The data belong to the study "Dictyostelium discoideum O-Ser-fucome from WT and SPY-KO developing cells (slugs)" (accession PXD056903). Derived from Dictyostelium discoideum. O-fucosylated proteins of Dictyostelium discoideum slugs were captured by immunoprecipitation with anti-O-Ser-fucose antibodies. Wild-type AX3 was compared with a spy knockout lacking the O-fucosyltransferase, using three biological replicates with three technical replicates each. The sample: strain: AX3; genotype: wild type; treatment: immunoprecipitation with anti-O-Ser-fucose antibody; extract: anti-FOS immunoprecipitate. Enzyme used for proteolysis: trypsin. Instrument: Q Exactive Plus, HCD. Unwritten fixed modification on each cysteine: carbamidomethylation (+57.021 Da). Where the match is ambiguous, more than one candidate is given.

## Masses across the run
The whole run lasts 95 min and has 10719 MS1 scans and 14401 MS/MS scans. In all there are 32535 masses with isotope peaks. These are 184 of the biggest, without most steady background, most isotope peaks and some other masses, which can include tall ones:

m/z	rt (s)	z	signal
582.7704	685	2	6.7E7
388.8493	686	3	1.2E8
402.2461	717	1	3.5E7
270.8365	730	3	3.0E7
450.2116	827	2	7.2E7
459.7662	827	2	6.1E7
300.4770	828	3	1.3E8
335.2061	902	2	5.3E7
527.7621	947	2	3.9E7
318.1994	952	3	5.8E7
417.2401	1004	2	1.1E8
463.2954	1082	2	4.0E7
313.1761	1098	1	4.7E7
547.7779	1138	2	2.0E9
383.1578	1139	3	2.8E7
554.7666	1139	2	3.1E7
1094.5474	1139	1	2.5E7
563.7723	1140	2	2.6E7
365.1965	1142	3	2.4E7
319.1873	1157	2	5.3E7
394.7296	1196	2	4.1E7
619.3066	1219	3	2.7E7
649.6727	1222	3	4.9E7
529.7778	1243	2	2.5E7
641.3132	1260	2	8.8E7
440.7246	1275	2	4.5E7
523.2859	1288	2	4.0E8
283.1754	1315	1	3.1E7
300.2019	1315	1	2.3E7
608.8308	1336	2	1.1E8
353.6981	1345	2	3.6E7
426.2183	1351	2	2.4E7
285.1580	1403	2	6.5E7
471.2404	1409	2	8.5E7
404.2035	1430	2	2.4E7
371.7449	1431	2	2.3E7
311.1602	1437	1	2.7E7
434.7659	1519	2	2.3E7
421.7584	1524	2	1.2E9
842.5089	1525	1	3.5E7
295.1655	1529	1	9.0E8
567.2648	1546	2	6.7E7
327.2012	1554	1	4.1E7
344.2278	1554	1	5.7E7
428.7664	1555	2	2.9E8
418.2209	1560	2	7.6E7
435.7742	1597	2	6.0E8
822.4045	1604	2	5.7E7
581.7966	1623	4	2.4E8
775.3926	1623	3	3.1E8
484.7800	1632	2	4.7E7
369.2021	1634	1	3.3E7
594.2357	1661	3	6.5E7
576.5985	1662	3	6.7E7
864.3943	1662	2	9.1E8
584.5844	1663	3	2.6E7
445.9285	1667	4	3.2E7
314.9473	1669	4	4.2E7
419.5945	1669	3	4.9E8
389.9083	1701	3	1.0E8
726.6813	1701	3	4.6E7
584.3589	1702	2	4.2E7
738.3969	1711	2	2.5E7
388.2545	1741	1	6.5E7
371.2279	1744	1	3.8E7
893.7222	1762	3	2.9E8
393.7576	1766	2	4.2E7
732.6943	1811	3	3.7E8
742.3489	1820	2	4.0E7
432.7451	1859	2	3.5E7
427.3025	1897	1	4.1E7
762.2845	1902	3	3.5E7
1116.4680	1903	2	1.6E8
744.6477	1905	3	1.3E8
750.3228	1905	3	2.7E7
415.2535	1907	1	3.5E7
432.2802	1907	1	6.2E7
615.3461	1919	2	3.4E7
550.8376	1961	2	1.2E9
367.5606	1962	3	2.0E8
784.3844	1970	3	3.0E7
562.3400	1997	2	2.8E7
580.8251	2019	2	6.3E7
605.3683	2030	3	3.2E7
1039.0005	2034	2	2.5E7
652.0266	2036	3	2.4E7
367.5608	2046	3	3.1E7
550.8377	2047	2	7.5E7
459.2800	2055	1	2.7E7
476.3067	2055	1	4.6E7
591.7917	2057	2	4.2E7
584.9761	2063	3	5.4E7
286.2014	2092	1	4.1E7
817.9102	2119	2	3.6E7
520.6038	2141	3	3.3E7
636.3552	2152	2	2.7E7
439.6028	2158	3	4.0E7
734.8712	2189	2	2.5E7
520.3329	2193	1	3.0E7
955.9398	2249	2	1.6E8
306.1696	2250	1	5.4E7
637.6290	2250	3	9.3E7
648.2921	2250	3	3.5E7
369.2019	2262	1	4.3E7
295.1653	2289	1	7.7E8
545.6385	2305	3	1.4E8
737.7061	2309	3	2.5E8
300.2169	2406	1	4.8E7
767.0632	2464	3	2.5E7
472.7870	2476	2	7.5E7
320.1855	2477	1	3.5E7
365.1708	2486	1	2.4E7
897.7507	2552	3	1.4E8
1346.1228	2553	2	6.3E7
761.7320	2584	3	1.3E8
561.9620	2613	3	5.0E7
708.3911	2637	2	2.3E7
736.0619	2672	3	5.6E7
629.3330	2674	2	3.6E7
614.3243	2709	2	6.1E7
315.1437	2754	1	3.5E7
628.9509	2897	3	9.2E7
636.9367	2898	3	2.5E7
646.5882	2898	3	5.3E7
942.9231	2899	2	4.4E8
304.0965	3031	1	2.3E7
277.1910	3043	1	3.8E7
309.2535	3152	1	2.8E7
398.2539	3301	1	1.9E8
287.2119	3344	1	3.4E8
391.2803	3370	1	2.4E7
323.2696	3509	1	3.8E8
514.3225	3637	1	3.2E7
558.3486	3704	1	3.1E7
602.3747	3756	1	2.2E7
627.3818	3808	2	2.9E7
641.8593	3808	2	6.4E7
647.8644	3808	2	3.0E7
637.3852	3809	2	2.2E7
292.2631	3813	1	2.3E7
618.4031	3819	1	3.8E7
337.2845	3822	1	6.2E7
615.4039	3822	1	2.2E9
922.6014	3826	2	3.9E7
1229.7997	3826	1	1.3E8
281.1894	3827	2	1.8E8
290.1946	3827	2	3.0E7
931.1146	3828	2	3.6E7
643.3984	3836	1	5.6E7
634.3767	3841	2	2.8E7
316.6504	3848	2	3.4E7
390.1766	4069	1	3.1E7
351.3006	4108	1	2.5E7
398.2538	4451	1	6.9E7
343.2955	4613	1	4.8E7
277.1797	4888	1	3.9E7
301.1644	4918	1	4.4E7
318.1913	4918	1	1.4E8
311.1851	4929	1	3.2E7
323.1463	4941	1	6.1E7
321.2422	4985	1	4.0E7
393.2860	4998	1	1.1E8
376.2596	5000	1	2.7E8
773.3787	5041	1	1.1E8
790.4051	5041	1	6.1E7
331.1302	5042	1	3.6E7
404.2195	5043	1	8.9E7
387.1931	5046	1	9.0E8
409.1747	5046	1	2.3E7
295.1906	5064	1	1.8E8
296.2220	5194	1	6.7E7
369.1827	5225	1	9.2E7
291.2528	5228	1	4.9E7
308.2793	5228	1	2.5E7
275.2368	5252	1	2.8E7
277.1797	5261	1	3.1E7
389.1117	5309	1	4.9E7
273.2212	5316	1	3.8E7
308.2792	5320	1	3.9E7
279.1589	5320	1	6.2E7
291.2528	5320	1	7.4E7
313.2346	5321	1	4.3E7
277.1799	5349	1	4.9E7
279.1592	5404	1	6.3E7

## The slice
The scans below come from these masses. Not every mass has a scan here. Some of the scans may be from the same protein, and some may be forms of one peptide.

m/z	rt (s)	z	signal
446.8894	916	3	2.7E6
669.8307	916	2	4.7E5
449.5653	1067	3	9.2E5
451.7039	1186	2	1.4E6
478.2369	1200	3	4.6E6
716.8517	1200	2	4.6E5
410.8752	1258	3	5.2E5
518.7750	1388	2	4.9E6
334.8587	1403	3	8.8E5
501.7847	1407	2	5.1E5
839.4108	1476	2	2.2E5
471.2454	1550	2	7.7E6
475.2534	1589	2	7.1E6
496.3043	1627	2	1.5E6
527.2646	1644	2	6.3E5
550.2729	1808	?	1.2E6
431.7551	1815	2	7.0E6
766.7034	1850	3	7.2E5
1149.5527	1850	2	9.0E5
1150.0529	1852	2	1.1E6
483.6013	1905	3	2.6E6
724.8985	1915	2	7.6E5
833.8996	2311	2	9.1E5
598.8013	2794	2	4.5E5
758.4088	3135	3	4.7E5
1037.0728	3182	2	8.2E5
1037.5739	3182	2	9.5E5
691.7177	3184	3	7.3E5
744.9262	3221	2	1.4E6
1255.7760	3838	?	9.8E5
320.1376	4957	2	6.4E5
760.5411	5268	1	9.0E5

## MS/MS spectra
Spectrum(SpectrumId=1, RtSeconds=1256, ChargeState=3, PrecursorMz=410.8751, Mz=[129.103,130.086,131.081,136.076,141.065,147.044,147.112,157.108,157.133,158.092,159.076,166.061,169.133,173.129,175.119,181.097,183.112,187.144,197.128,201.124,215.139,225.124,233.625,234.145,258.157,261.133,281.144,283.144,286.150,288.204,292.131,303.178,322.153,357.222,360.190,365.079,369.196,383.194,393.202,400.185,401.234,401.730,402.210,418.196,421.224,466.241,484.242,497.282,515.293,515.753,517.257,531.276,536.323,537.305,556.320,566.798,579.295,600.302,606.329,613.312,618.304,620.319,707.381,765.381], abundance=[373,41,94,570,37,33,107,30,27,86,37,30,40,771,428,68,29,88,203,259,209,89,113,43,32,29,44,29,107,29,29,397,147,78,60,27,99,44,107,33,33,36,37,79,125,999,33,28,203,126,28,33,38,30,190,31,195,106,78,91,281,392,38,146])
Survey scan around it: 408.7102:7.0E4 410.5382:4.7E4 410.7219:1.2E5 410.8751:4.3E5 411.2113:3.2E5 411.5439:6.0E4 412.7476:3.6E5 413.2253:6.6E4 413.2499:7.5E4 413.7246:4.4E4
Ion assignments: 175.119 y1 +R; 303.178 y2 +Q; 466.241 y3 +Y; 233.625 y3 2+; 613.312 y4 +F; 515.753 y8 2+; 201.124 b2 +SL; 531.276 b5 +KSD; 618.304 b6 +S; 765.381 b7 +F; 383.194 b7 2+; 157.108 y1-H2O; 158.092 y1-NH3; 286.150 y2-NH3; 183.112 b2-H2O; 600.302 b6-H2O; 173.129 a2; 292.131 YQ internal; 418.196 KSDS internal; 136.076 imm Y
Putative peptide: SLKSDSFYQR [99%]

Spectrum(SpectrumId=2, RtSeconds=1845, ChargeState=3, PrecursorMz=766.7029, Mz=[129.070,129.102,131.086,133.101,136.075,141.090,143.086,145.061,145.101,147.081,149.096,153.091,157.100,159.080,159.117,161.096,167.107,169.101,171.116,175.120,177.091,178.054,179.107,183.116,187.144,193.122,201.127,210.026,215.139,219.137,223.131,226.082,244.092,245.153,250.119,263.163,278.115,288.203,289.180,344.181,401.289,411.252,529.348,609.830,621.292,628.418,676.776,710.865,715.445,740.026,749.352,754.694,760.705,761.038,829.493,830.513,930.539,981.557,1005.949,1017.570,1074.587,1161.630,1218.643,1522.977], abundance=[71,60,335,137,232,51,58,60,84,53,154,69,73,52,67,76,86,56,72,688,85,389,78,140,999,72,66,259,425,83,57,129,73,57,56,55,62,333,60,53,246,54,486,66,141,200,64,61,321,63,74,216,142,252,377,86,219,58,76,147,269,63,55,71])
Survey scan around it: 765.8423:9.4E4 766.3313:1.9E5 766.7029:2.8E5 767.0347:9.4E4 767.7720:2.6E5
Ion assignments: 175.120 y1 +R; 288.203 y2 +I; 401.289 y3 +L; 529.348 y4 +Q; 628.418 y5 +V; 715.445 y6 +S; 829.493 y7 +N; 930.539 y8 +T; 1017.570 y9 +S; 1074.587 y10 +G; 1161.630 y11 +S; 1218.643 y12 +G; 609.830 y12 2+; 215.139 b2 +TI; 344.181 b3 +E; 621.292 b5 +NY; 187.144 a2; 760.705 p-H2O 3+; 761.038 p-NH3 3+; 145.061 SG internal; 226.082 EN-H2O internal; 244.092 EN internal; 250.119 NY-CO internal; 278.115 NY internal; 136.075 imm Y
Putative peptide: TIENYNSGGGSGSGSTNSVQLIR [99%]

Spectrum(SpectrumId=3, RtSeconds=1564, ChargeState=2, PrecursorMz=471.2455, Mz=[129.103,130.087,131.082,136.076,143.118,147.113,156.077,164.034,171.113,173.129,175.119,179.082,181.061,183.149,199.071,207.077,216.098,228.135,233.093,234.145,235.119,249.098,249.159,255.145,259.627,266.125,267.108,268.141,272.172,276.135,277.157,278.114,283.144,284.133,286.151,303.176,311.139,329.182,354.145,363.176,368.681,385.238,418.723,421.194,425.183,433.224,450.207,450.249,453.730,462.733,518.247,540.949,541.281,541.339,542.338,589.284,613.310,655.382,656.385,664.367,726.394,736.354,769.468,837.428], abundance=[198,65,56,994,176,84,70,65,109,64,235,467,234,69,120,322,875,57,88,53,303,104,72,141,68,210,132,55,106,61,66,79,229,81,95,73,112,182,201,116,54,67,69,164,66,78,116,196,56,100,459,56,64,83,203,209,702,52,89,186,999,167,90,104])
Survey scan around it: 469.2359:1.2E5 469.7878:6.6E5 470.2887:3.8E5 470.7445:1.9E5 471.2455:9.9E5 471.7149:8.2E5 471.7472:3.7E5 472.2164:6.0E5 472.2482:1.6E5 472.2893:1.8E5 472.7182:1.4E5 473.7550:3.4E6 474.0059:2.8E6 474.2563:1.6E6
Ion assignments: 175.119 y1 +R; 303.176 y2 +Q; 450.249 y3 +F; 613.310 y4 +Y; 726.394 y5 +L; 216.098 b2 +SQ; 329.182 b3 +L; 286.151 y2-NH3; 433.224 y3-NH3; 837.428 y6-NH3; 199.071 b2-NH3; 462.733 p-NH3 2+; 249.159 LY-CO internal; 276.135 FQ internal; 277.157 LY internal; 283.144 YF-CO internal; 311.139 YF internal; 136.076 imm Y
Putative peptide: SQLYFQR [99%]

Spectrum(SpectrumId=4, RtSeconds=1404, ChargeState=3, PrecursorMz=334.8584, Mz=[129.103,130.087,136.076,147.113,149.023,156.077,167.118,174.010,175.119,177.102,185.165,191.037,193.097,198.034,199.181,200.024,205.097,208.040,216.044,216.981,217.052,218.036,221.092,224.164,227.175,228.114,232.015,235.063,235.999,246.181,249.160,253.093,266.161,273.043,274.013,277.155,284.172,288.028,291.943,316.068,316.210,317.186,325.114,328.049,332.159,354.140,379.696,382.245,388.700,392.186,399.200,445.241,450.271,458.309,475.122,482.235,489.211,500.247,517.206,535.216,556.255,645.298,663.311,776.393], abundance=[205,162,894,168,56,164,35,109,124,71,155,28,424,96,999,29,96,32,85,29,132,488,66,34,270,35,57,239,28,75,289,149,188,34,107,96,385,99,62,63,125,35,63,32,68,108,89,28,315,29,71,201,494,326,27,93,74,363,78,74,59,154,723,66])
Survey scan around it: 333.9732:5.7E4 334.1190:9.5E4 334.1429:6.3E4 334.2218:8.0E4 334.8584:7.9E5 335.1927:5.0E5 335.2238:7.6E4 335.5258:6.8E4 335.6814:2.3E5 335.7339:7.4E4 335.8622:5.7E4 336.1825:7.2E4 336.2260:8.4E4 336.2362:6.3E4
Ion assignments: 147.113 y1 +K; 284.172 y2 +H; 399.200 y3 +D; 500.247 y4 +T; 663.311 y5 +Y; 332.159 y5 2+; 776.393 y6 +I; 388.700 y6 2+; 445.241 y7 2+ +L; 227.175 b2 +LL; 129.103 y1-H2O; 130.087 y1-NH3; 266.161 y2-H2O; 482.235 y4-H2O; 645.298 y5-H2O; 379.696 y6-H2O 2+; 199.181 a2; 249.160 IY-CO internal; 253.093 DH internal; 277.155 IY internal; 354.140 TDH internal; 517.206 YTDH internal; 136.076 imm Y
Putative peptide: LLIYTDHK [99%]

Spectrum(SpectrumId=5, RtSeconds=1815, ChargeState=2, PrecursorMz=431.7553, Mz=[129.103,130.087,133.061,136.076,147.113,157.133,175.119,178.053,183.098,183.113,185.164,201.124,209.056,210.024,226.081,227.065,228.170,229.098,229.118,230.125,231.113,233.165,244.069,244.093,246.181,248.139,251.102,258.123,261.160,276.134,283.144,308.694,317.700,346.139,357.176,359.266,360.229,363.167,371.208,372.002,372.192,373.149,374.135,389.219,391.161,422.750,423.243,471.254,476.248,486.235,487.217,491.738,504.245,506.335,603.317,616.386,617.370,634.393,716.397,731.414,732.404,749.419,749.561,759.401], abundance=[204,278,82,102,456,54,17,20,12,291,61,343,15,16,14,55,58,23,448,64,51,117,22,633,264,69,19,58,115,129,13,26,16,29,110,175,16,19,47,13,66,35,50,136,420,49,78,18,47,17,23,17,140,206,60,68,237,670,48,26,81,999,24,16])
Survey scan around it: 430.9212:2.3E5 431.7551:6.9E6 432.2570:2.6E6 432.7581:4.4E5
Ion assignments: 147.113 y1 +K; 246.181 y2 +V; 359.266 y3 +L; 506.335 y4 +F; 634.393 y5 +Q; 317.700 y5 2+; 749.419 y6 +D; 229.118 b2 +LD; 357.176 b3 +Q; 504.245 b4 +F; 716.397 b6 +LV; 129.103 y1-H2O; 130.087 y1-NH3; 228.170 y2-H2O; 617.370 y5-NH3; 731.414 y6-H2O; 486.235 b4-H2O; 487.217 b4-NH3; 201.124 a2; 476.248 a4; 422.750 p-H2O 2+; 423.243 p-NH3 2+; 233.165 FL-CO internal; 244.093 DQ internal; 248.139 QF-CO internal; 261.160 FL internal; 276.134 QF internal; 360.229 FLV internal; 389.219 QFL internal; 391.161 DQF internal
Putative peptide: LDQFLVK [99%]

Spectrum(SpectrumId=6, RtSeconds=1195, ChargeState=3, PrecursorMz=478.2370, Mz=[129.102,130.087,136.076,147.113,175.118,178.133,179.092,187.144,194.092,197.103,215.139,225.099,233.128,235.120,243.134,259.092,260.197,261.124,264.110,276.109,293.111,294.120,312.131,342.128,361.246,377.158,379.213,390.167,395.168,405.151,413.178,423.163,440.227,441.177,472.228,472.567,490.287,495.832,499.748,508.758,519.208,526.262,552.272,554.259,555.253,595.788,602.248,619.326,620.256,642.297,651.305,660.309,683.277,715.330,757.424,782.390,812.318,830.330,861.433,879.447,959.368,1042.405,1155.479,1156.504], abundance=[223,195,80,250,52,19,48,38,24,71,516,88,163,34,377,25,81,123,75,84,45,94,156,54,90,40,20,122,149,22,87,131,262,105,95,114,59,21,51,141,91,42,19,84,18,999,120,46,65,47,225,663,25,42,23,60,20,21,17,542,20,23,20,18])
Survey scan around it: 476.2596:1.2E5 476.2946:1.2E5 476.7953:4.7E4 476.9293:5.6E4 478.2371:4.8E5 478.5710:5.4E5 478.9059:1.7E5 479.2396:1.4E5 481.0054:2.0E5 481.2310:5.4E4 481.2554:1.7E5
Ion assignments: 147.113 y1 +K; 260.197 y2 +I; 361.246 y3 +T; 490.287 y4 +E; 619.326 y5 +E; 782.390 y6 +Y; 879.447 y7 +P; 440.227 y7 2+; 508.758 y8 2+ +H; 552.272 y9 2+ +S; 595.788 y10 2+ +S; 660.309 y11 2+ +E; 243.134 b2 +IE; 554.259 b5 +SSH; 651.305 b6 +P; 129.102 y1-H2O; 130.087 y1-NH3; 861.433 y7-H2O; 499.748 y8-H2O 2+; 215.139 a2; 526.262 a5; 472.567 p-NH3 3+; 197.103 SH-CO internal; 225.099 SH internal; 233.128 PY-CO internal; 235.120 HP internal; 259.092 EE internal; 261.124 PY internal; 293.111 YE internal; 294.120 SSH-H2O internal; 312.131 SSH internal; 390.167 PYE internal; 519.208 PYEE internal; 620.256 PYEET internal; 136.076 imm Y
Putative peptide: IESSHPYEETIK [99%]

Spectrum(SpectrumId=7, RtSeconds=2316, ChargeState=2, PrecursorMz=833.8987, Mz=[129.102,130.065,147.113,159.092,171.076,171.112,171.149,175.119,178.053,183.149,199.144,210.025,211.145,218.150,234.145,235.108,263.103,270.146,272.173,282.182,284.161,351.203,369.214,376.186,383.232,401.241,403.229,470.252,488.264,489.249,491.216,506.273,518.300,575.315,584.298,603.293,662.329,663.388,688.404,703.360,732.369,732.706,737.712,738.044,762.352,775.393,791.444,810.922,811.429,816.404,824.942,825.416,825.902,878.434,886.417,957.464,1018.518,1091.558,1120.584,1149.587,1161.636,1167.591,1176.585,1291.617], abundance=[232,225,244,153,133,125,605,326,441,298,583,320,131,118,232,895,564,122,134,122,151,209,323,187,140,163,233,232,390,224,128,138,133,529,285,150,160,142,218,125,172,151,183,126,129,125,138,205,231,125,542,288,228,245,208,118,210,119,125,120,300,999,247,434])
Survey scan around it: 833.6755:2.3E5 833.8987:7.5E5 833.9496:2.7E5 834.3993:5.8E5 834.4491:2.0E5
Ion assignments: 147.113 y1 +K; 234.145 y2 +S; 575.315 y6; 688.404 y7 +L; 1018.518 y10 +DNT; 1176.585 y12 +GT; 1291.617 y13 +D; 263.103 b2 +DF; 376.186 b3 +I; 491.216 b4 +D; 129.102 y1-H2O; 235.108 a2
Putative peptide: DFIDGTDNTLGGNLSK [99%]

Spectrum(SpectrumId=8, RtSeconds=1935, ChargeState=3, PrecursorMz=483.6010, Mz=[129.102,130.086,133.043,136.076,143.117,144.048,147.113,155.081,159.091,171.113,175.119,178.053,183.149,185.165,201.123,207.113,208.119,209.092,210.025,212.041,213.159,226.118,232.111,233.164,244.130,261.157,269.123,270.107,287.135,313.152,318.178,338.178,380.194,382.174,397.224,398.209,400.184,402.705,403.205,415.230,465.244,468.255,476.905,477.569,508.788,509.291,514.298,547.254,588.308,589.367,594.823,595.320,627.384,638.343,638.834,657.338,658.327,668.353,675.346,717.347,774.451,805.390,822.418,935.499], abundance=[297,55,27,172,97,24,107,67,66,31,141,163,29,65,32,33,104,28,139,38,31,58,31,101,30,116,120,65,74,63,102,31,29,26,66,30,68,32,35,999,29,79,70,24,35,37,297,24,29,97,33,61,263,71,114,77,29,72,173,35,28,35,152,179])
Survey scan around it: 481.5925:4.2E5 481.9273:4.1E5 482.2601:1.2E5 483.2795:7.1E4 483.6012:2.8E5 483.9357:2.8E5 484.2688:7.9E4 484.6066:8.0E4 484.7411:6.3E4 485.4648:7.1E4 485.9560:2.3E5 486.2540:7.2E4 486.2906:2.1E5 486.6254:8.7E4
Ion assignments: 147.113 y1 +K; 261.157 y2 +N; 318.178 y3 +G; 415.230 y4 +P; 208.119 y4 2+; 514.298 y5 +V; 627.384 y6 +L; 774.451 y7 +F; 588.308 b5; 675.346 b6 +S; 338.178 b6 2+; 822.418 b7 +F; 935.499 b8 +L; 468.255 b8 2+; 594.823 b11 2+ +VPG; 129.102 y1-H2O; 130.086 y1-NH3; 244.130 y2-NH3; 657.338 b6-H2O; 658.327 b6-NH3; 805.390 b7-NH3; 402.705 b7-H2O 2+; 508.788 b9-H2O 2+; 155.081 PG internal; 185.165 LV-CO internal; 213.159 LV internal; 269.123 PGN internal; 313.152 PTN internal; 400.184 PTNS internal; 547.254 PTNSF internal; 509.291 b9-H2O 2+ M+1
Putative peptide: KFPTNSFLVPGNK [99%]

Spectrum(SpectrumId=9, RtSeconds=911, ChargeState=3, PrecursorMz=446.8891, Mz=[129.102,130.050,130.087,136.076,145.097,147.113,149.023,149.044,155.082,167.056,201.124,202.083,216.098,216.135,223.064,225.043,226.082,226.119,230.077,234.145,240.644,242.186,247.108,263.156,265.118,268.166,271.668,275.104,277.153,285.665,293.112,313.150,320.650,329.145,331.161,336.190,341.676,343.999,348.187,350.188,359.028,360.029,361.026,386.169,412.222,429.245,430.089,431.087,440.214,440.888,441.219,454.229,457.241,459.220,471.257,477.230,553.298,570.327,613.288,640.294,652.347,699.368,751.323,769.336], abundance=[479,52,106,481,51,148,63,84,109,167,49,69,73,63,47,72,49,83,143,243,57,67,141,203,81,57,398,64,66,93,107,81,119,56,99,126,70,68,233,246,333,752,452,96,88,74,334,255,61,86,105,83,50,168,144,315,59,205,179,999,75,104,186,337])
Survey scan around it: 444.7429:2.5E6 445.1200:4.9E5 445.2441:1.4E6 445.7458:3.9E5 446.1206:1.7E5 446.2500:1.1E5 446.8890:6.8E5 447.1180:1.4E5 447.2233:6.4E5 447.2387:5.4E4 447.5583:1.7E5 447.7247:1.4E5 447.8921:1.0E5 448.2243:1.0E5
Ion assignments: 147.113 y1 +K; 234.145 y2 +S; 348.187 y3 +N; 477.230 y4 +E; 640.294 y5 +Y; 320.650 y5 2+; 769.336 y6 +E; 613.288 y10 2+; 242.186 b2 +IK; 471.257 b4 +DN; 570.327 b5 +V; 285.665 b5 2+; 699.368 b6 +E; 350.188 b6 2+; 129.102 y1-H2O; 130.087 y1-NH3; 216.135 y2-H2O; 331.161 y3-NH3; 459.220 y4-H2O; 751.323 y6-H2O; 454.229 b4-NH3; 553.298 b5-NH3; 277.153 b5-NH3 2+; 341.676 b6-NH3 2+; 440.888 p-H2O 3+; 202.083 NS internal; 230.077 DN internal; 265.118 EY-CO internal; 275.104 EY-H2O internal; 293.112 EY internal; 329.145 DNV internal; 457.241 KDNV internal; 136.076 imm Y; 441.219 p-H2O 3+ M+1
Putative peptide: IKDNVEYENSK [99%]

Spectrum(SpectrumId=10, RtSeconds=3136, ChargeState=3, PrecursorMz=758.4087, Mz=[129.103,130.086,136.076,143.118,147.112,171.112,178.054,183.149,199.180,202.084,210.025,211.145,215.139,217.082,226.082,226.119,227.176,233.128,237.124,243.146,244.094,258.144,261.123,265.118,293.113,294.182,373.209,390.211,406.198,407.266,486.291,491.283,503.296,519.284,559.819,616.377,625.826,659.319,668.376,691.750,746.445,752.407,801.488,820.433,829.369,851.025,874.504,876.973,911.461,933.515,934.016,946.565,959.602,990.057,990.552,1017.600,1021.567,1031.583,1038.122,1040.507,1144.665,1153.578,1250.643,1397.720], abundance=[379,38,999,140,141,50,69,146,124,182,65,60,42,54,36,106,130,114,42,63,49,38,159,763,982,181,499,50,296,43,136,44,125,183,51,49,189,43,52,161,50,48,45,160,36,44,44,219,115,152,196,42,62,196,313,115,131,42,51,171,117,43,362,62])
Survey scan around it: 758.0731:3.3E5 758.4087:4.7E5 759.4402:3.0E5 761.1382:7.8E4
Ion assignments: 147.112 y1 +K; 294.182 y2 +F; 407.266 y3 +L; 668.376 y5 +NF; 911.461 y7 +NE; 1040.507 y8 +E; 1153.578 y9 +I; 1250.643 y10 +P; 625.826 y10 2+; 1397.720 y11 +F; 820.433 y13 2+ +NK; 876.973 y14 2+ +L; 933.515 y15 2+ +L; 990.057 y16 2+ +L; 293.113 b2 +YE; 406.198 b3 +L; 519.284 b4 +L; 874.504 b7 +LNK; 1021.567 b8 +F; 559.819 b9 2+ +P; 129.103 y1-H2O; 130.086 y1-NH3; 390.211 y6-H2O 2+; 265.118 a2; 183.149 PI-CO internal; 199.180 LL-CO internal; 211.145 PI internal; 226.082 EN-H2O internal; 227.176 LL internal; 243.146 NK internal; 244.094 EN internal; 503.296 LNKF internal; 136.076 imm Y; 934.016 y15 2+ M+1; 990.552 y16 2+ M+1
Putative peptide: YELLLNKFPIENENFLFK with an M+2 precursor [99%]

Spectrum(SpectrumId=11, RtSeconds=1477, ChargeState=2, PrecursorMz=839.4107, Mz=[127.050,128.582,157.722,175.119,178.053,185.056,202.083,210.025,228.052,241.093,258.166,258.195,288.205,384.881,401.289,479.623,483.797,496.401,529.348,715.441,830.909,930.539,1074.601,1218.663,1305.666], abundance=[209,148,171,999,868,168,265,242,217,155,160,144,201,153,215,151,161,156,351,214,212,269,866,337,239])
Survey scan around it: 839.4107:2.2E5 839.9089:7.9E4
Relative to scan 2, the neutral mass is about 620.28 Da lighter. The peaks in common include that scan's y1, y2, y3, y4, y6, y8, y10 and y12.
Ion assignments: 175.119 y1 +R; 288.205 y2 +I; 401.289 y3 +L; 529.348 y4 +Q; 715.441 y6 +SV; 930.539 y8 +TN; 1074.601 y10 +GS; 1218.663 y12 +GS; 1305.666 y13 +S; 202.083 b2 +NS; 185.056 b2-NH3; 241.093 b3-H2O; 830.909 p-NH3 2+
Putative peptide: NSGGGSGSGSTNSVQLIR [99%]

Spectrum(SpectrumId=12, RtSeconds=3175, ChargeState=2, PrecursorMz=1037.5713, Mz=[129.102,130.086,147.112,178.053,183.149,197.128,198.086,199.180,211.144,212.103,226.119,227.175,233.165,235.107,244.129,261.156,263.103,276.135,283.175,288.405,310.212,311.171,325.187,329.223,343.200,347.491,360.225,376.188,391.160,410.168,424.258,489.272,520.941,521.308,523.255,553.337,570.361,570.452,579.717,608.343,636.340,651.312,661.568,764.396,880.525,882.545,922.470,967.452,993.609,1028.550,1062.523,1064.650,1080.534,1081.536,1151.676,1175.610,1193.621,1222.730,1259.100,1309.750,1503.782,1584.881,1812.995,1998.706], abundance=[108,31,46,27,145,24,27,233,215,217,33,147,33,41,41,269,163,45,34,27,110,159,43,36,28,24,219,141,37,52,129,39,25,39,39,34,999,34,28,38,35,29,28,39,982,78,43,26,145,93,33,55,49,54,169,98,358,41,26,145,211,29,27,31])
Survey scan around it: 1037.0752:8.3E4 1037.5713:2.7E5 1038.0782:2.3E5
Ion assignments: 147.112 y1 +K; 261.156 y2 +N; 360.225 y3 +V; 570.361 y5 +PI; 880.525 y8 +PNV; 993.609 y9 +L; 1064.650 y10 +A; 1151.676 y11 +S; 1222.730 y12 +A; 1309.750 y13 +S; 1584.881 y15 +FQ; 227.175 b2 +LL; 489.272 b4 +FD; 636.340 b5 +F; 764.396 b6 +Q; 922.470 b8 +SA; 1080.534 b10 +SA; 1193.621 b11 +L; 1503.782 b14 +PNV; 1812.995 b17 +PIV; 129.102 y1-H2O; 130.086 y1-NH3; 244.129 y2-NH3; 343.200 y3-NH3; 553.337 y5-NH3; 1062.523 b10-H2O; 1175.610 b11-H2O; 199.180 a2; 608.343 a5; 1028.550 p-NH3 2+; 183.149 LP-CO internal; 197.128 VP internal; 211.144 LP internal; 212.103 PN internal; 235.107 FD-CO internal; 263.103 FD internal; 276.135 FQ internal; 310.212 VPI internal; 311.171 PNV internal; 325.187 LPN internal; 376.188 LFD internal; 391.160 DFQ internal; 410.168 FDF internal; 424.258 LPNV internal; 521.308 PNVPI internal; 523.255 LFDF internal; 1081.536 b10 M+1
Putative peptide: LLFDFQSASALPNVPIVNK with an M+1 precursor [99%]

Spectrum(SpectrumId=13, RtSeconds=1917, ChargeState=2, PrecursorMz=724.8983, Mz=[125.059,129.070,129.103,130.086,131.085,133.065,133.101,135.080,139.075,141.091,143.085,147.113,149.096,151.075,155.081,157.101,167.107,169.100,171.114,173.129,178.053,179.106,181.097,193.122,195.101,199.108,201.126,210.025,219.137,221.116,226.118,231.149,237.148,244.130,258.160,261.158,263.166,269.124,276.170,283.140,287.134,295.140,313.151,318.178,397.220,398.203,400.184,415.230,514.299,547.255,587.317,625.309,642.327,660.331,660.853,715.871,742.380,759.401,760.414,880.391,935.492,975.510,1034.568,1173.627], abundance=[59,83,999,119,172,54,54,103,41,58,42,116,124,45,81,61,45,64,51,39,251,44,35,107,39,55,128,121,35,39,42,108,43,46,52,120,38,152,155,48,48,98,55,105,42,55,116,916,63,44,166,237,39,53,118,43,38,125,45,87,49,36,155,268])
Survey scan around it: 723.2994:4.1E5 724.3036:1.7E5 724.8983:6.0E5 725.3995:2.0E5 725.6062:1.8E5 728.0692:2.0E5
The same neutral mass as scan 8, in a different charge state and at about the same time. The peaks in common include that scan's b8, y1, y2, y3, y4 and y5.
Ion assignments: 147.113 y1 +K; 261.158 y2 +N; 318.178 y3 +G; 415.230 y4 +P; 514.299 y5 +V; 1173.627 y11; 587.317 y11 2+; 660.853 y12 2+ +F; 276.170 b2 +KF; 935.492 b8; 1034.568 b9 +V; 129.103 y1-H2O; 130.086 y1-NH3; 244.130 y2-NH3; 397.220 y4-H2O; 398.203 y4-NH3; 258.160 b2-H2O; 269.124 PGN internal; 295.140 PTN-H2O internal; 313.151 PTN internal; 400.184 PTNS internal; 547.255 PTNSF internal; 660.331 PTNSFL internal
Putative peptide: KFPTNSFLVPGNK [99%]

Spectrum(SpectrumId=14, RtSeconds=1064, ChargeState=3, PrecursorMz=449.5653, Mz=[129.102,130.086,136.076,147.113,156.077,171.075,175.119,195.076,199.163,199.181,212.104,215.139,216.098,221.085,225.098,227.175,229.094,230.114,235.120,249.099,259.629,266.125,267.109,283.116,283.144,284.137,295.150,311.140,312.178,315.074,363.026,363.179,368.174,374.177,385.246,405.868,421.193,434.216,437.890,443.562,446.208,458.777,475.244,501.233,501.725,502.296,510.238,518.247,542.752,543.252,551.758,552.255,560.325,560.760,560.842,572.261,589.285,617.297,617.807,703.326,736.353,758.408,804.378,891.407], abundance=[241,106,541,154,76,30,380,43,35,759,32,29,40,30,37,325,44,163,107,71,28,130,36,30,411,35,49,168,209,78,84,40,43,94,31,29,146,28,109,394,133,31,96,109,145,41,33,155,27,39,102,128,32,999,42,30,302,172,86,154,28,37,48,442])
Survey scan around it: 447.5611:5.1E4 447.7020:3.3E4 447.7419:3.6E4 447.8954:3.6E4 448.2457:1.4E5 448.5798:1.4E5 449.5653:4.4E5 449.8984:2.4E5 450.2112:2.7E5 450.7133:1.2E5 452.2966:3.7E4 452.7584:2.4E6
Ion assignments: 175.119 y1 +R; 312.178 y2 +H; 475.244 y3 +Y; 589.285 y4 +N; 295.150 y4 2+; 703.326 y5 +N; 804.378 y6 +T; 891.407 y7 +S; 446.208 y7 2+; 510.238 y8 2+ +Q; 560.760 y9 2+ +T; 374.177 y9 3+; 617.297 y10 2+ +L; 227.175 b2 +LL; 758.408 b7; 572.261 y4-NH3; 501.233 y8-H2O 2+; 501.725 y8-NH3 2+; 551.758 y9-H2O 2+; 552.255 y9-NH3 2+; 199.181 a2; 443.562 p-H2O 3+; 212.104 TQ-H2O internal; 215.139 LT internal; 216.098 QS internal; 229.094 NN internal; 230.114 TQ internal; 136.076 imm Y
Putative peptide: LLTQSTNNYHR [99%]

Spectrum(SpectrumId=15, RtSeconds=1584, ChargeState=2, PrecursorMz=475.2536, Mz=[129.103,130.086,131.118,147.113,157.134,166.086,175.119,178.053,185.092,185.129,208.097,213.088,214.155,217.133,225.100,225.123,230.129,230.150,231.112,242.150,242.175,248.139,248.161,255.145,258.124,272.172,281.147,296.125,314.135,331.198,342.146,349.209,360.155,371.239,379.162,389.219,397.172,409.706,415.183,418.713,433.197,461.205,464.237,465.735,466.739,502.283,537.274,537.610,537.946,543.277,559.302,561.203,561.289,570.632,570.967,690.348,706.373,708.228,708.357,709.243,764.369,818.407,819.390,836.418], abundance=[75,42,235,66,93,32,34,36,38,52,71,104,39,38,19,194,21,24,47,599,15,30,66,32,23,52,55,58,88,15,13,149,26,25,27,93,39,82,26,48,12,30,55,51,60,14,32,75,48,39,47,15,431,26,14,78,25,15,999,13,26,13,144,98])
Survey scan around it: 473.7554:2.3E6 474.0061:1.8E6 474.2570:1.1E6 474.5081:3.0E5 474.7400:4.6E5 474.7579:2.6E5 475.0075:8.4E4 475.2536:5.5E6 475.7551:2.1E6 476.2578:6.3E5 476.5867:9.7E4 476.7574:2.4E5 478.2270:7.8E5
Ion assignments: 147.113 y1 +K; 248.161 y2 +T; 349.209 y3 +T; 464.237 y4 +D; 561.289 y5 +P; 281.147 y5 2+; 708.357 y6 +F; 836.418 y7 +Q; 418.713 y7 2+; 242.150 b2 +IQ; 389.219 b3 +F; 129.103 y1-H2O; 130.086 y1-NH3; 230.150 y2-H2O; 331.198 y3-H2O; 543.277 y5-H2O; 690.348 y6-H2O; 818.407 y7-H2O; 819.390 y7-NH3; 409.706 y7-H2O 2+; 225.123 b2-NH3; 214.155 a2; 466.739 p-NH3 2+; 185.092 PD-CO internal; 213.088 PD internal; 296.125 PDT-H2O internal; 314.135 PDT internal; 360.155 FPD internal; 415.183 PDTT internal; 461.205 FPDT internal
Putative peptide: IQFPDTTK [99%]

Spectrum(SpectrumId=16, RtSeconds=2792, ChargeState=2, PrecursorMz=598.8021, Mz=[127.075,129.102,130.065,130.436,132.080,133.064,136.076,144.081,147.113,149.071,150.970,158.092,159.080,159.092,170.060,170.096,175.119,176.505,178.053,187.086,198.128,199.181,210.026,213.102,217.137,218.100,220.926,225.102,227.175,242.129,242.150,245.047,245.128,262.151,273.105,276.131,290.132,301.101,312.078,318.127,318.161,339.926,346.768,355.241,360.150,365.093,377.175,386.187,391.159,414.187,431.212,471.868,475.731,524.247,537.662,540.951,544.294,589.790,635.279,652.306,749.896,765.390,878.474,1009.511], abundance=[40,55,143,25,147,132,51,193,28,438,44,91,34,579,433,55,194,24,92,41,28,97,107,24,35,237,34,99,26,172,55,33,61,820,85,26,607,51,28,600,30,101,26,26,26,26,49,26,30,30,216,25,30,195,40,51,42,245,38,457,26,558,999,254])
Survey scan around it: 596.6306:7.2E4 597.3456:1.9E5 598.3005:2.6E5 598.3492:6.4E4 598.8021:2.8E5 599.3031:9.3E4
Ion assignments: 175.119 y1 +R; 262.151 y2 +S; 377.175 y3 +D; 524.247 y4 +F; 652.306 y5 +Q; 765.390 y6 +I; 878.474 y7 +L; 1009.511 y8 +M; 318.127 b2 +WM; 431.212 b3 +L; 544.294 b4 +I; 158.092 y1-NH3; 360.150 y3-NH3; 635.279 y5-NH3; 290.132 a2; 589.790 p-NH3 2+; 199.181 LI-CO internal; 227.175 LI internal; 242.150 IQ internal; 391.159 QFD internal; 159.092 imm W
Putative peptide: WMLIQFDSR with an M+1 precursor [99%]

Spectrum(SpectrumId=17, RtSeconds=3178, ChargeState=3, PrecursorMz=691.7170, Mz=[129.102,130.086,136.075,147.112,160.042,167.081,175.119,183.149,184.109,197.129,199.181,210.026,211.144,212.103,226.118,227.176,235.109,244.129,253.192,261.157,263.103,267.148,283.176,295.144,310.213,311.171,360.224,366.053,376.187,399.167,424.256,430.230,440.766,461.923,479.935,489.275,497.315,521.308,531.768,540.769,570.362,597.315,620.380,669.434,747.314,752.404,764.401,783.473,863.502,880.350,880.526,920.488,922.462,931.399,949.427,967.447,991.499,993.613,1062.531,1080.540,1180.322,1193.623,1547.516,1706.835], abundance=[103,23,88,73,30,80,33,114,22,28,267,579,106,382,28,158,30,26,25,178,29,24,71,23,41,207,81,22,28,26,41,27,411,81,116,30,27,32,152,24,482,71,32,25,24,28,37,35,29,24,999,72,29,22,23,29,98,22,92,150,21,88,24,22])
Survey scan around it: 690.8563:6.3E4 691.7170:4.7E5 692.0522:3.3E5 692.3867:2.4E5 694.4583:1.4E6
Ion assignments: 147.112 y1 +K; 261.157 y2 +N; 360.224 y3 +V; 570.362 y5 +PI; 669.434 y6 +V; 783.473 y7 +N; 880.526 y8 +P; 440.766 y8 2+; 993.613 y9 +L; 497.315 y9 2+; 227.176 b2 +LL; 489.275 b4 +FD; 764.401 b6 +FQ; 922.462 b8 +SA; 1080.540 b10 +SA; 1193.623 b11 +L; 129.102 y1-H2O; 130.086 y1-NH3; 244.129 y2-NH3; 863.502 y8-NH3; 991.499 b9-H2O; 1062.531 b10-H2O; 199.181 a2; 183.149 LP-CO internal; 184.109 PN-CO internal; 197.129 VP internal; 211.144 LP internal; 212.103 PN internal; 235.109 FD-CO internal; 263.103 FD internal; 310.213 VPI internal; 311.171 PNV internal; 376.187 LFD internal; 424.256 LPNV internal; 521.308 PNVPI internal; 620.380 PNVPIV internal
Putative peptide: LLFDFQSASALPNVPIVNK [99%]

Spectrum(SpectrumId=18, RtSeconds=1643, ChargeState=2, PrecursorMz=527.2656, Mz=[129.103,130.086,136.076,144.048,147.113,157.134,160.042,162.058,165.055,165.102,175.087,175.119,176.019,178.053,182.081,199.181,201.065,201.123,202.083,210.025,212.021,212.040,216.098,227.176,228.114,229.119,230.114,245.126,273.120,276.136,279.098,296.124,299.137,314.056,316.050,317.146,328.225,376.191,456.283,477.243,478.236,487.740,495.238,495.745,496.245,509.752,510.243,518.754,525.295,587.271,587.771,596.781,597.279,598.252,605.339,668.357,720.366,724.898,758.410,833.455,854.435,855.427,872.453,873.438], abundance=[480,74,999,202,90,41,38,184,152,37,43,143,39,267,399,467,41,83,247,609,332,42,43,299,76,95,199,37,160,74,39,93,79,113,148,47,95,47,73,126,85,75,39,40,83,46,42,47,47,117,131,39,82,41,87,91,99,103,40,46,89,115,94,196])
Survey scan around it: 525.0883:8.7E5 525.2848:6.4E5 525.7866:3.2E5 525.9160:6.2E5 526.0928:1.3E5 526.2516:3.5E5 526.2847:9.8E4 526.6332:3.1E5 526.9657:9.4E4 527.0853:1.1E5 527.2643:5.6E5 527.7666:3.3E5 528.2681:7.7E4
Against scan 14, this peptide measures about 293.16 Da lighter. Recurring here: scan 14's b2 and b7. Moved by the same mass: scan 14's y3 to 182.081 (y1 here), y4 to 296.124 (y2 here), y7 to 598.252 (y5 here).
Ion assignments: 182.081 y1 +Y; 296.124 y2 +N; 598.252 y5 +STN; 227.176 b2 +LL; 328.225 b3 +T; 456.283 b4 +Q; 758.410 b7 +STN; 872.453 b8 +N; 279.098 y2-NH3; 854.435 b8-H2O; 855.427 b8-NH3; 199.181 a2; 518.754 p-NH3 2+; 299.137 TQS-H2O internal; 317.146 TQS internal; 136.076 imm Y
Putative peptide: LLTQSTNNY [98%]

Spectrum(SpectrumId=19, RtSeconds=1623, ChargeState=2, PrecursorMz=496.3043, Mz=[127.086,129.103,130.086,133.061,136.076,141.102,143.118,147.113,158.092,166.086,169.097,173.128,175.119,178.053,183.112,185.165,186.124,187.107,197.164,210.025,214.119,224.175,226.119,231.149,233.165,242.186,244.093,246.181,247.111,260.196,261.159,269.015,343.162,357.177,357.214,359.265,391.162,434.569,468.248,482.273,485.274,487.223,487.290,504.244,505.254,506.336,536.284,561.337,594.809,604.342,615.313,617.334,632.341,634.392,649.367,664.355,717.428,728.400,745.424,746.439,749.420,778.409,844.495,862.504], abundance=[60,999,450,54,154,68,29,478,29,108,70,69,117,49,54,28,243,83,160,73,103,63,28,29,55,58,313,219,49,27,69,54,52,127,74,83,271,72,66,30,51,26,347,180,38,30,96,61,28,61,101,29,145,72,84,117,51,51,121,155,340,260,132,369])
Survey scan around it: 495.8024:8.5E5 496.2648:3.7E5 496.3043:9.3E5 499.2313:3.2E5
Ion assignments: 147.113 y1 +K; 246.181 y2 +V; 359.265 y3 +L; 506.336 y4 +F; 634.392 y5 +Q; 749.420 y6 +D; 862.504 y7 +L; 242.186 b2 +KL; 357.214 b3 +D; 485.274 b4 +Q; 632.341 b5 +F; 745.424 b6 +L; 844.495 b7 +V; 129.103 y1-H2O; 130.086 y1-NH3; 224.175 b2-H2O; 468.248 b4-NH3; 615.313 b5-NH3; 728.400 b6-NH3; 604.342 a5; 717.428 a6; 487.290 p-NH3 2+; 357.177 LDQ internal; 391.162 DQF internal; 504.244 LDQF internal
Putative peptide: KLDQFLVK with an M+1 precursor [99%]

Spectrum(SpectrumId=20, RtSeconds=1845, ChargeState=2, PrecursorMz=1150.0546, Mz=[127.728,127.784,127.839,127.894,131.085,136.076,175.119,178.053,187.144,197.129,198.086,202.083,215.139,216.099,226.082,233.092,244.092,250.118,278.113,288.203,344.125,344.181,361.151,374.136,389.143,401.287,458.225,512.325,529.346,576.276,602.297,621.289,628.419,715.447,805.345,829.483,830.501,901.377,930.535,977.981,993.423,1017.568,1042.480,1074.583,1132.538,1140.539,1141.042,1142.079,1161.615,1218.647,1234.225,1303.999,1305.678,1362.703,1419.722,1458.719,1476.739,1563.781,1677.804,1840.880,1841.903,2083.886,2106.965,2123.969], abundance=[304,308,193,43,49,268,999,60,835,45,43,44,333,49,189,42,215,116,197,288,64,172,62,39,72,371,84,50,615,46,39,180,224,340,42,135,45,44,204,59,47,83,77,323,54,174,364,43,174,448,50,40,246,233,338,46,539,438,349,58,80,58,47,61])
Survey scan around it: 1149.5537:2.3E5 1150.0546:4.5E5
Ion assignments: 175.119 y1 +R; 288.203 y2 +I; 401.287 y3 +L; 529.346 y4 +Q; 628.419 y5 +V; 715.447 y6 +S; 829.483 y7 +N; 930.535 y8 +T; 1017.568 y9 +S; 1074.583 y10 +G; 1161.615 y11 +S; 1218.647 y12 +G; 1305.678 y13 +S; 1362.703 y14 +G; 1419.722 y15 +G; 1476.739 y16 +G; 1563.781 y17 +S; 1677.804 y18 +N; 1840.880 y19 +Y; 977.981 y20 2+ +N; 1042.480 y21 2+ +E; 215.139 b2 +TI; 344.181 b3 +E; 458.225 b4 +N; 621.289 b5 +Y; 993.423 b10; 2123.969 b22; 512.325 y4-NH3; 1458.719 y16-H2O; 197.129 b2-H2O; 805.345 b7-NH3; 2106.965 b22-NH3; 187.144 a2; 1140.539 p-H2O 2+; 1141.042 p-NH3 2+; 198.086 TN-H2O internal; 202.083 NS internal; 216.099 TN internal; 226.082 EN-H2O internal; 244.092 EN internal; 250.118 NY-CO internal; 278.113 NY internal; 136.076 imm Y
Putative peptide: TIENYNSGGGSGSGSTNSVQLIR with an M+1 precursor [99%]

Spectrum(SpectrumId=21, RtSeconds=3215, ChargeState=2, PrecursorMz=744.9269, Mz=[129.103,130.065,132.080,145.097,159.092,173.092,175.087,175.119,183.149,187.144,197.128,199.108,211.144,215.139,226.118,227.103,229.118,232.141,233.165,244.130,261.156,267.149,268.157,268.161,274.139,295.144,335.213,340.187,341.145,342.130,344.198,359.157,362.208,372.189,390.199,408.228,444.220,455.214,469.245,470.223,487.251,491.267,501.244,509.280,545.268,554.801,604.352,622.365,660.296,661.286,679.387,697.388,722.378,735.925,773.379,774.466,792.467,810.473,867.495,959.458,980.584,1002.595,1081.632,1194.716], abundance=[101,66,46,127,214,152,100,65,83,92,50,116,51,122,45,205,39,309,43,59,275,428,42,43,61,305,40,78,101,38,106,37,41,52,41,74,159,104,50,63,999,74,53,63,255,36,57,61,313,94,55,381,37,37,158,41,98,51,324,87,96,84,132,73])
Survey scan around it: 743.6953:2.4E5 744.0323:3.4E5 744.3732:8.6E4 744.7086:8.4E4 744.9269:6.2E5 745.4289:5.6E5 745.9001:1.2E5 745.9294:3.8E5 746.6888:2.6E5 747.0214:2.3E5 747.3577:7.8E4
Ion assignments: 261.156 y2 +NK; 390.199 y3 +E; 487.251 y4 +P; 697.388 y6 +PI; 810.473 y7 +L; 867.495 y8 +G; 980.584 y9 +L; 1081.632 y10 +T; 1194.716 y11 +L; 295.144 b2 +FF; 408.228 b3 +L; 509.280 b4 +T; 622.365 b5 +L; 679.387 b6 +G; 792.467 b7 +L; 1002.595 b9 +PI; 129.103 y1-H2O; 244.130 y2-NH3; 372.189 y3-H2O; 469.245 y4-H2O; 470.223 y4-NH3; 340.187 y6-H2O 2+; 491.267 b4-H2O; 604.352 b5-H2O; 774.466 b7-H2O; 267.149 a2; 735.925 p-H2O 2+; 183.149 LP-CO internal; 187.144 LT-CO internal; 197.128 LT-H2O internal; 199.108 PE-CO internal; 211.144 LP internal; 215.139 LT internal; 227.103 PE internal; 341.145 PEN internal; 344.198 FLT-H2O internal; 362.208 FLT internal
Putative peptide: FFLTLGLPIPENK [99%]

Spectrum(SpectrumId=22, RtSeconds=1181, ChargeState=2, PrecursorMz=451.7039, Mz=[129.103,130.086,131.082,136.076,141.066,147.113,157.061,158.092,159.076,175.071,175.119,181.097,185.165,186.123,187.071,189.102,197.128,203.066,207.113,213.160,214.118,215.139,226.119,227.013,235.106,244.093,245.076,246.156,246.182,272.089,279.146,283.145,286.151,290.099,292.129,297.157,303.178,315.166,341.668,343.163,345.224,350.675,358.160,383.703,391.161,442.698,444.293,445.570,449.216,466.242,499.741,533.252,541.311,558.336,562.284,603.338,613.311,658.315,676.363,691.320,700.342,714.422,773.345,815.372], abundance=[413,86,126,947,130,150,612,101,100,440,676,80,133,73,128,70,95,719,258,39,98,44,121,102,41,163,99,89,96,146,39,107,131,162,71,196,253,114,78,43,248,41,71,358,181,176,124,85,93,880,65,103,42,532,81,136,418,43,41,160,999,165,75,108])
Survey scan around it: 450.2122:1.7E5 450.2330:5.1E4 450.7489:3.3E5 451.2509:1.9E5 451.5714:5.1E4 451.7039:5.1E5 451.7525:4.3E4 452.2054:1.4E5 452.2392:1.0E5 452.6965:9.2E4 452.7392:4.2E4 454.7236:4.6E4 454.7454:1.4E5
Against scan 1, the neutral mass is about 328.21 Da lighter. The peaks in common include scan 1's y1, y2, y3 and y4. Shifted by that mass: scan 1's b5 to 203.066 (b2 here), b6 to 290.099 (b3 here).
Ion assignments: 175.119 y1 +R; 303.178 y2 +Q; 466.242 y3 +Y; 613.311 y4 +F; 700.342 y5 +S; 350.675 y5 2+; 815.372 y6 +D; 203.066 b2 +SD; 290.099 b3 +S; 158.092 y1-NH3; 286.151 y2-NH3; 449.216 y3-NH3; 341.668 y5-H2O 2+; 272.089 b3-H2O; 175.071 a2; 442.698 p-H2O 2+; 207.113 SF-CO internal; 235.106 SF internal; 292.129 YQ internal; 136.076 imm Y
Putative peptide: SDSFYQR [99%]

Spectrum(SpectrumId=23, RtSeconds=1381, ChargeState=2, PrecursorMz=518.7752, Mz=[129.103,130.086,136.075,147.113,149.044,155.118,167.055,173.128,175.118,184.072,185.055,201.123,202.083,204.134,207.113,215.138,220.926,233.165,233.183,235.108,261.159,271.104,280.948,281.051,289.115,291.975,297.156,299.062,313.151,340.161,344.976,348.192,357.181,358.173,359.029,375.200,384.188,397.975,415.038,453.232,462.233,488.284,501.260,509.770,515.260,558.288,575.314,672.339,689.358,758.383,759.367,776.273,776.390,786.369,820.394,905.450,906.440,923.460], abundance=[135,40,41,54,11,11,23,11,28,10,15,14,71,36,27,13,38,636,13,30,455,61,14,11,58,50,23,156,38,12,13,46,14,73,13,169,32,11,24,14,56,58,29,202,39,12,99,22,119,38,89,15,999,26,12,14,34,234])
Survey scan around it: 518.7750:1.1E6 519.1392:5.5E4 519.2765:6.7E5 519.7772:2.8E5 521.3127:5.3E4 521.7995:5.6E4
Ion assignments: 147.113 y1 +K; 204.134 y2 +G; 375.200 y4 +NG; 488.284 y5 +L; 575.314 y6 +S; 689.358 y7 +N; 923.460 y9 +FS; 261.159 b2 +IF; 348.192 b3 +S; 462.233 b4 +N; 776.390 b7 +SLN; 129.103 y1-H2O; 130.086 y1-NH3; 358.173 y4-NH3; 558.288 y6-NH3; 672.339 y7-NH3; 905.450 y9-H2O; 906.440 y9-NH3; 453.232 y9-H2O 2+; 758.383 b7-H2O; 759.367 b7-NH3; 233.165 a2; 509.770 p-H2O 2+; 173.128 SL-CO internal; 184.072 SN-H2O internal; 201.123 SL internal; 202.083 SN internal; 207.113 FS-CO internal; 235.108 FS internal; 271.104 SNS-H2O internal; 289.115 SNS internal
Putative peptide: IFSNSLNGGK [99%]

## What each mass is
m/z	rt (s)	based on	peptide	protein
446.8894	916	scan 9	IKDNVEYENSK	RCR-type E3 ubiquitin transferase (Q54P29)
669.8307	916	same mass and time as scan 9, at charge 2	IKDNVEYENSK	RCR-type E3 ubiquitin transferase (Q54P29)
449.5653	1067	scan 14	LLTQSTNNYHR	RCR-type E3 ubiquitin transferase (Q54P29)
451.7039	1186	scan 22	SDSFYQR	RCR-type E3 ubiquitin transferase (Q54P29)
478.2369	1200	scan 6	IESSHPYEETIK	RCR-type E3 ubiquitin transferase (Q54P29)
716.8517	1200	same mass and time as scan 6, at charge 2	IESSHPYEETIK	RCR-type E3 ubiquitin transferase (Q54P29)
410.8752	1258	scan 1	SLKSDSFYQR	RCR-type E3 ubiquitin transferase (Q54P29)
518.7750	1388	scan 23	IFSNSLNGGK	RCR-type E3 ubiquitin transferase (Q54P29)
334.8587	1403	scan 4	LLIYTDHK	RCR-type E3 ubiquitin transferase (Q54P29)
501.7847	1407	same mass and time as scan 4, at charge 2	LLIYTDHK	RCR-type E3 ubiquitin transferase (Q54P29)
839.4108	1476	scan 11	NSGGGSGSGSTNSVQLIR	RCR-type E3 ubiquitin transferase (Q54P29)
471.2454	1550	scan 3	SQLYFQR	RCR-type E3 ubiquitin transferase (Q54P29)
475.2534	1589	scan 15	IQFPDTTK	RCR-type E3 ubiquitin transferase (Q54P29)
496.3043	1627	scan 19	KLDQFLVK with an M+1 precursor	RCR-type E3 ubiquitin transferase (Q54P29)
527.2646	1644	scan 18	LLTQSTNNY	RCR-type E3 ubiquitin transferase (Q54P29)
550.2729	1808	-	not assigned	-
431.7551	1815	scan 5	LDQFLVK	RCR-type E3 ubiquitin transferase (Q54P29)
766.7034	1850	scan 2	TIENYNSGGGSGSGSTNSVQLIR	RCR-type E3 ubiquitin transferase (Q54P29)
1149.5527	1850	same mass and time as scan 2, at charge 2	TIENYNSGGGSGSGSTNSVQLIR	RCR-type E3 ubiquitin transferase (Q54P29)
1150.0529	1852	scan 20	TIENYNSGGGSGSGSTNSVQLIR with an M+1 precursor	RCR-type E3 ubiquitin transferase (Q54P29)
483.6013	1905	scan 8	KFPTNSFLVPGNK	RCR-type E3 ubiquitin transferase (Q54P29)
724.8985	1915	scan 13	KFPTNSFLVPGNK	RCR-type E3 ubiquitin transferase (Q54P29)
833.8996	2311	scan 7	DFIDGTDNTLGGNLSK	RCR-type E3 ubiquitin transferase (Q54P29)
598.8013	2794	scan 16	WMLIQFDSR with an M+1 precursor	RCR-type E3 ubiquitin transferase (Q54P29)
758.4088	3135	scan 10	YELLLNKFPIENENFLFK with an M+2 precursor	RCR-type E3 ubiquitin transferase (Q54P29)
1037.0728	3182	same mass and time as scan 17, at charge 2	LLFDFQSASALPNVPIVNK	RCR-type E3 ubiquitin transferase (Q54P29)
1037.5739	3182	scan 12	LLFDFQSASALPNVPIVNK with an M+1 precursor	RCR-type E3 ubiquitin transferase (Q54P29)
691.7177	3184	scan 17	LLFDFQSASALPNVPIVNK	RCR-type E3 ubiquitin transferase (Q54P29)
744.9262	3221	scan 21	FFLTLGLPIPENK	RCR-type E3 ubiquitin transferase (Q54P29)
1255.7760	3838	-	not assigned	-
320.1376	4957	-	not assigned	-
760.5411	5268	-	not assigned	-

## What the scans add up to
- Scans 1, 2, 3, 4, 5, 6, 7, 8, 9, 10, 11, 12, 13, 14, 15, 16, 17, 18, 19, 20, 21, 22 and 23: 20 peptides of RCR-type E3 ubiquitin transferase (DDB_G0284853, Q54P29). These scans cover residues 1752-1762, 1769-1778, 1859-1903, 1908-1924, 1934-1941, 1954-1985, 2078-2085, 2272-2278, 2283-2293, 2355-2383 and 2431-2448 of its 4164 residues.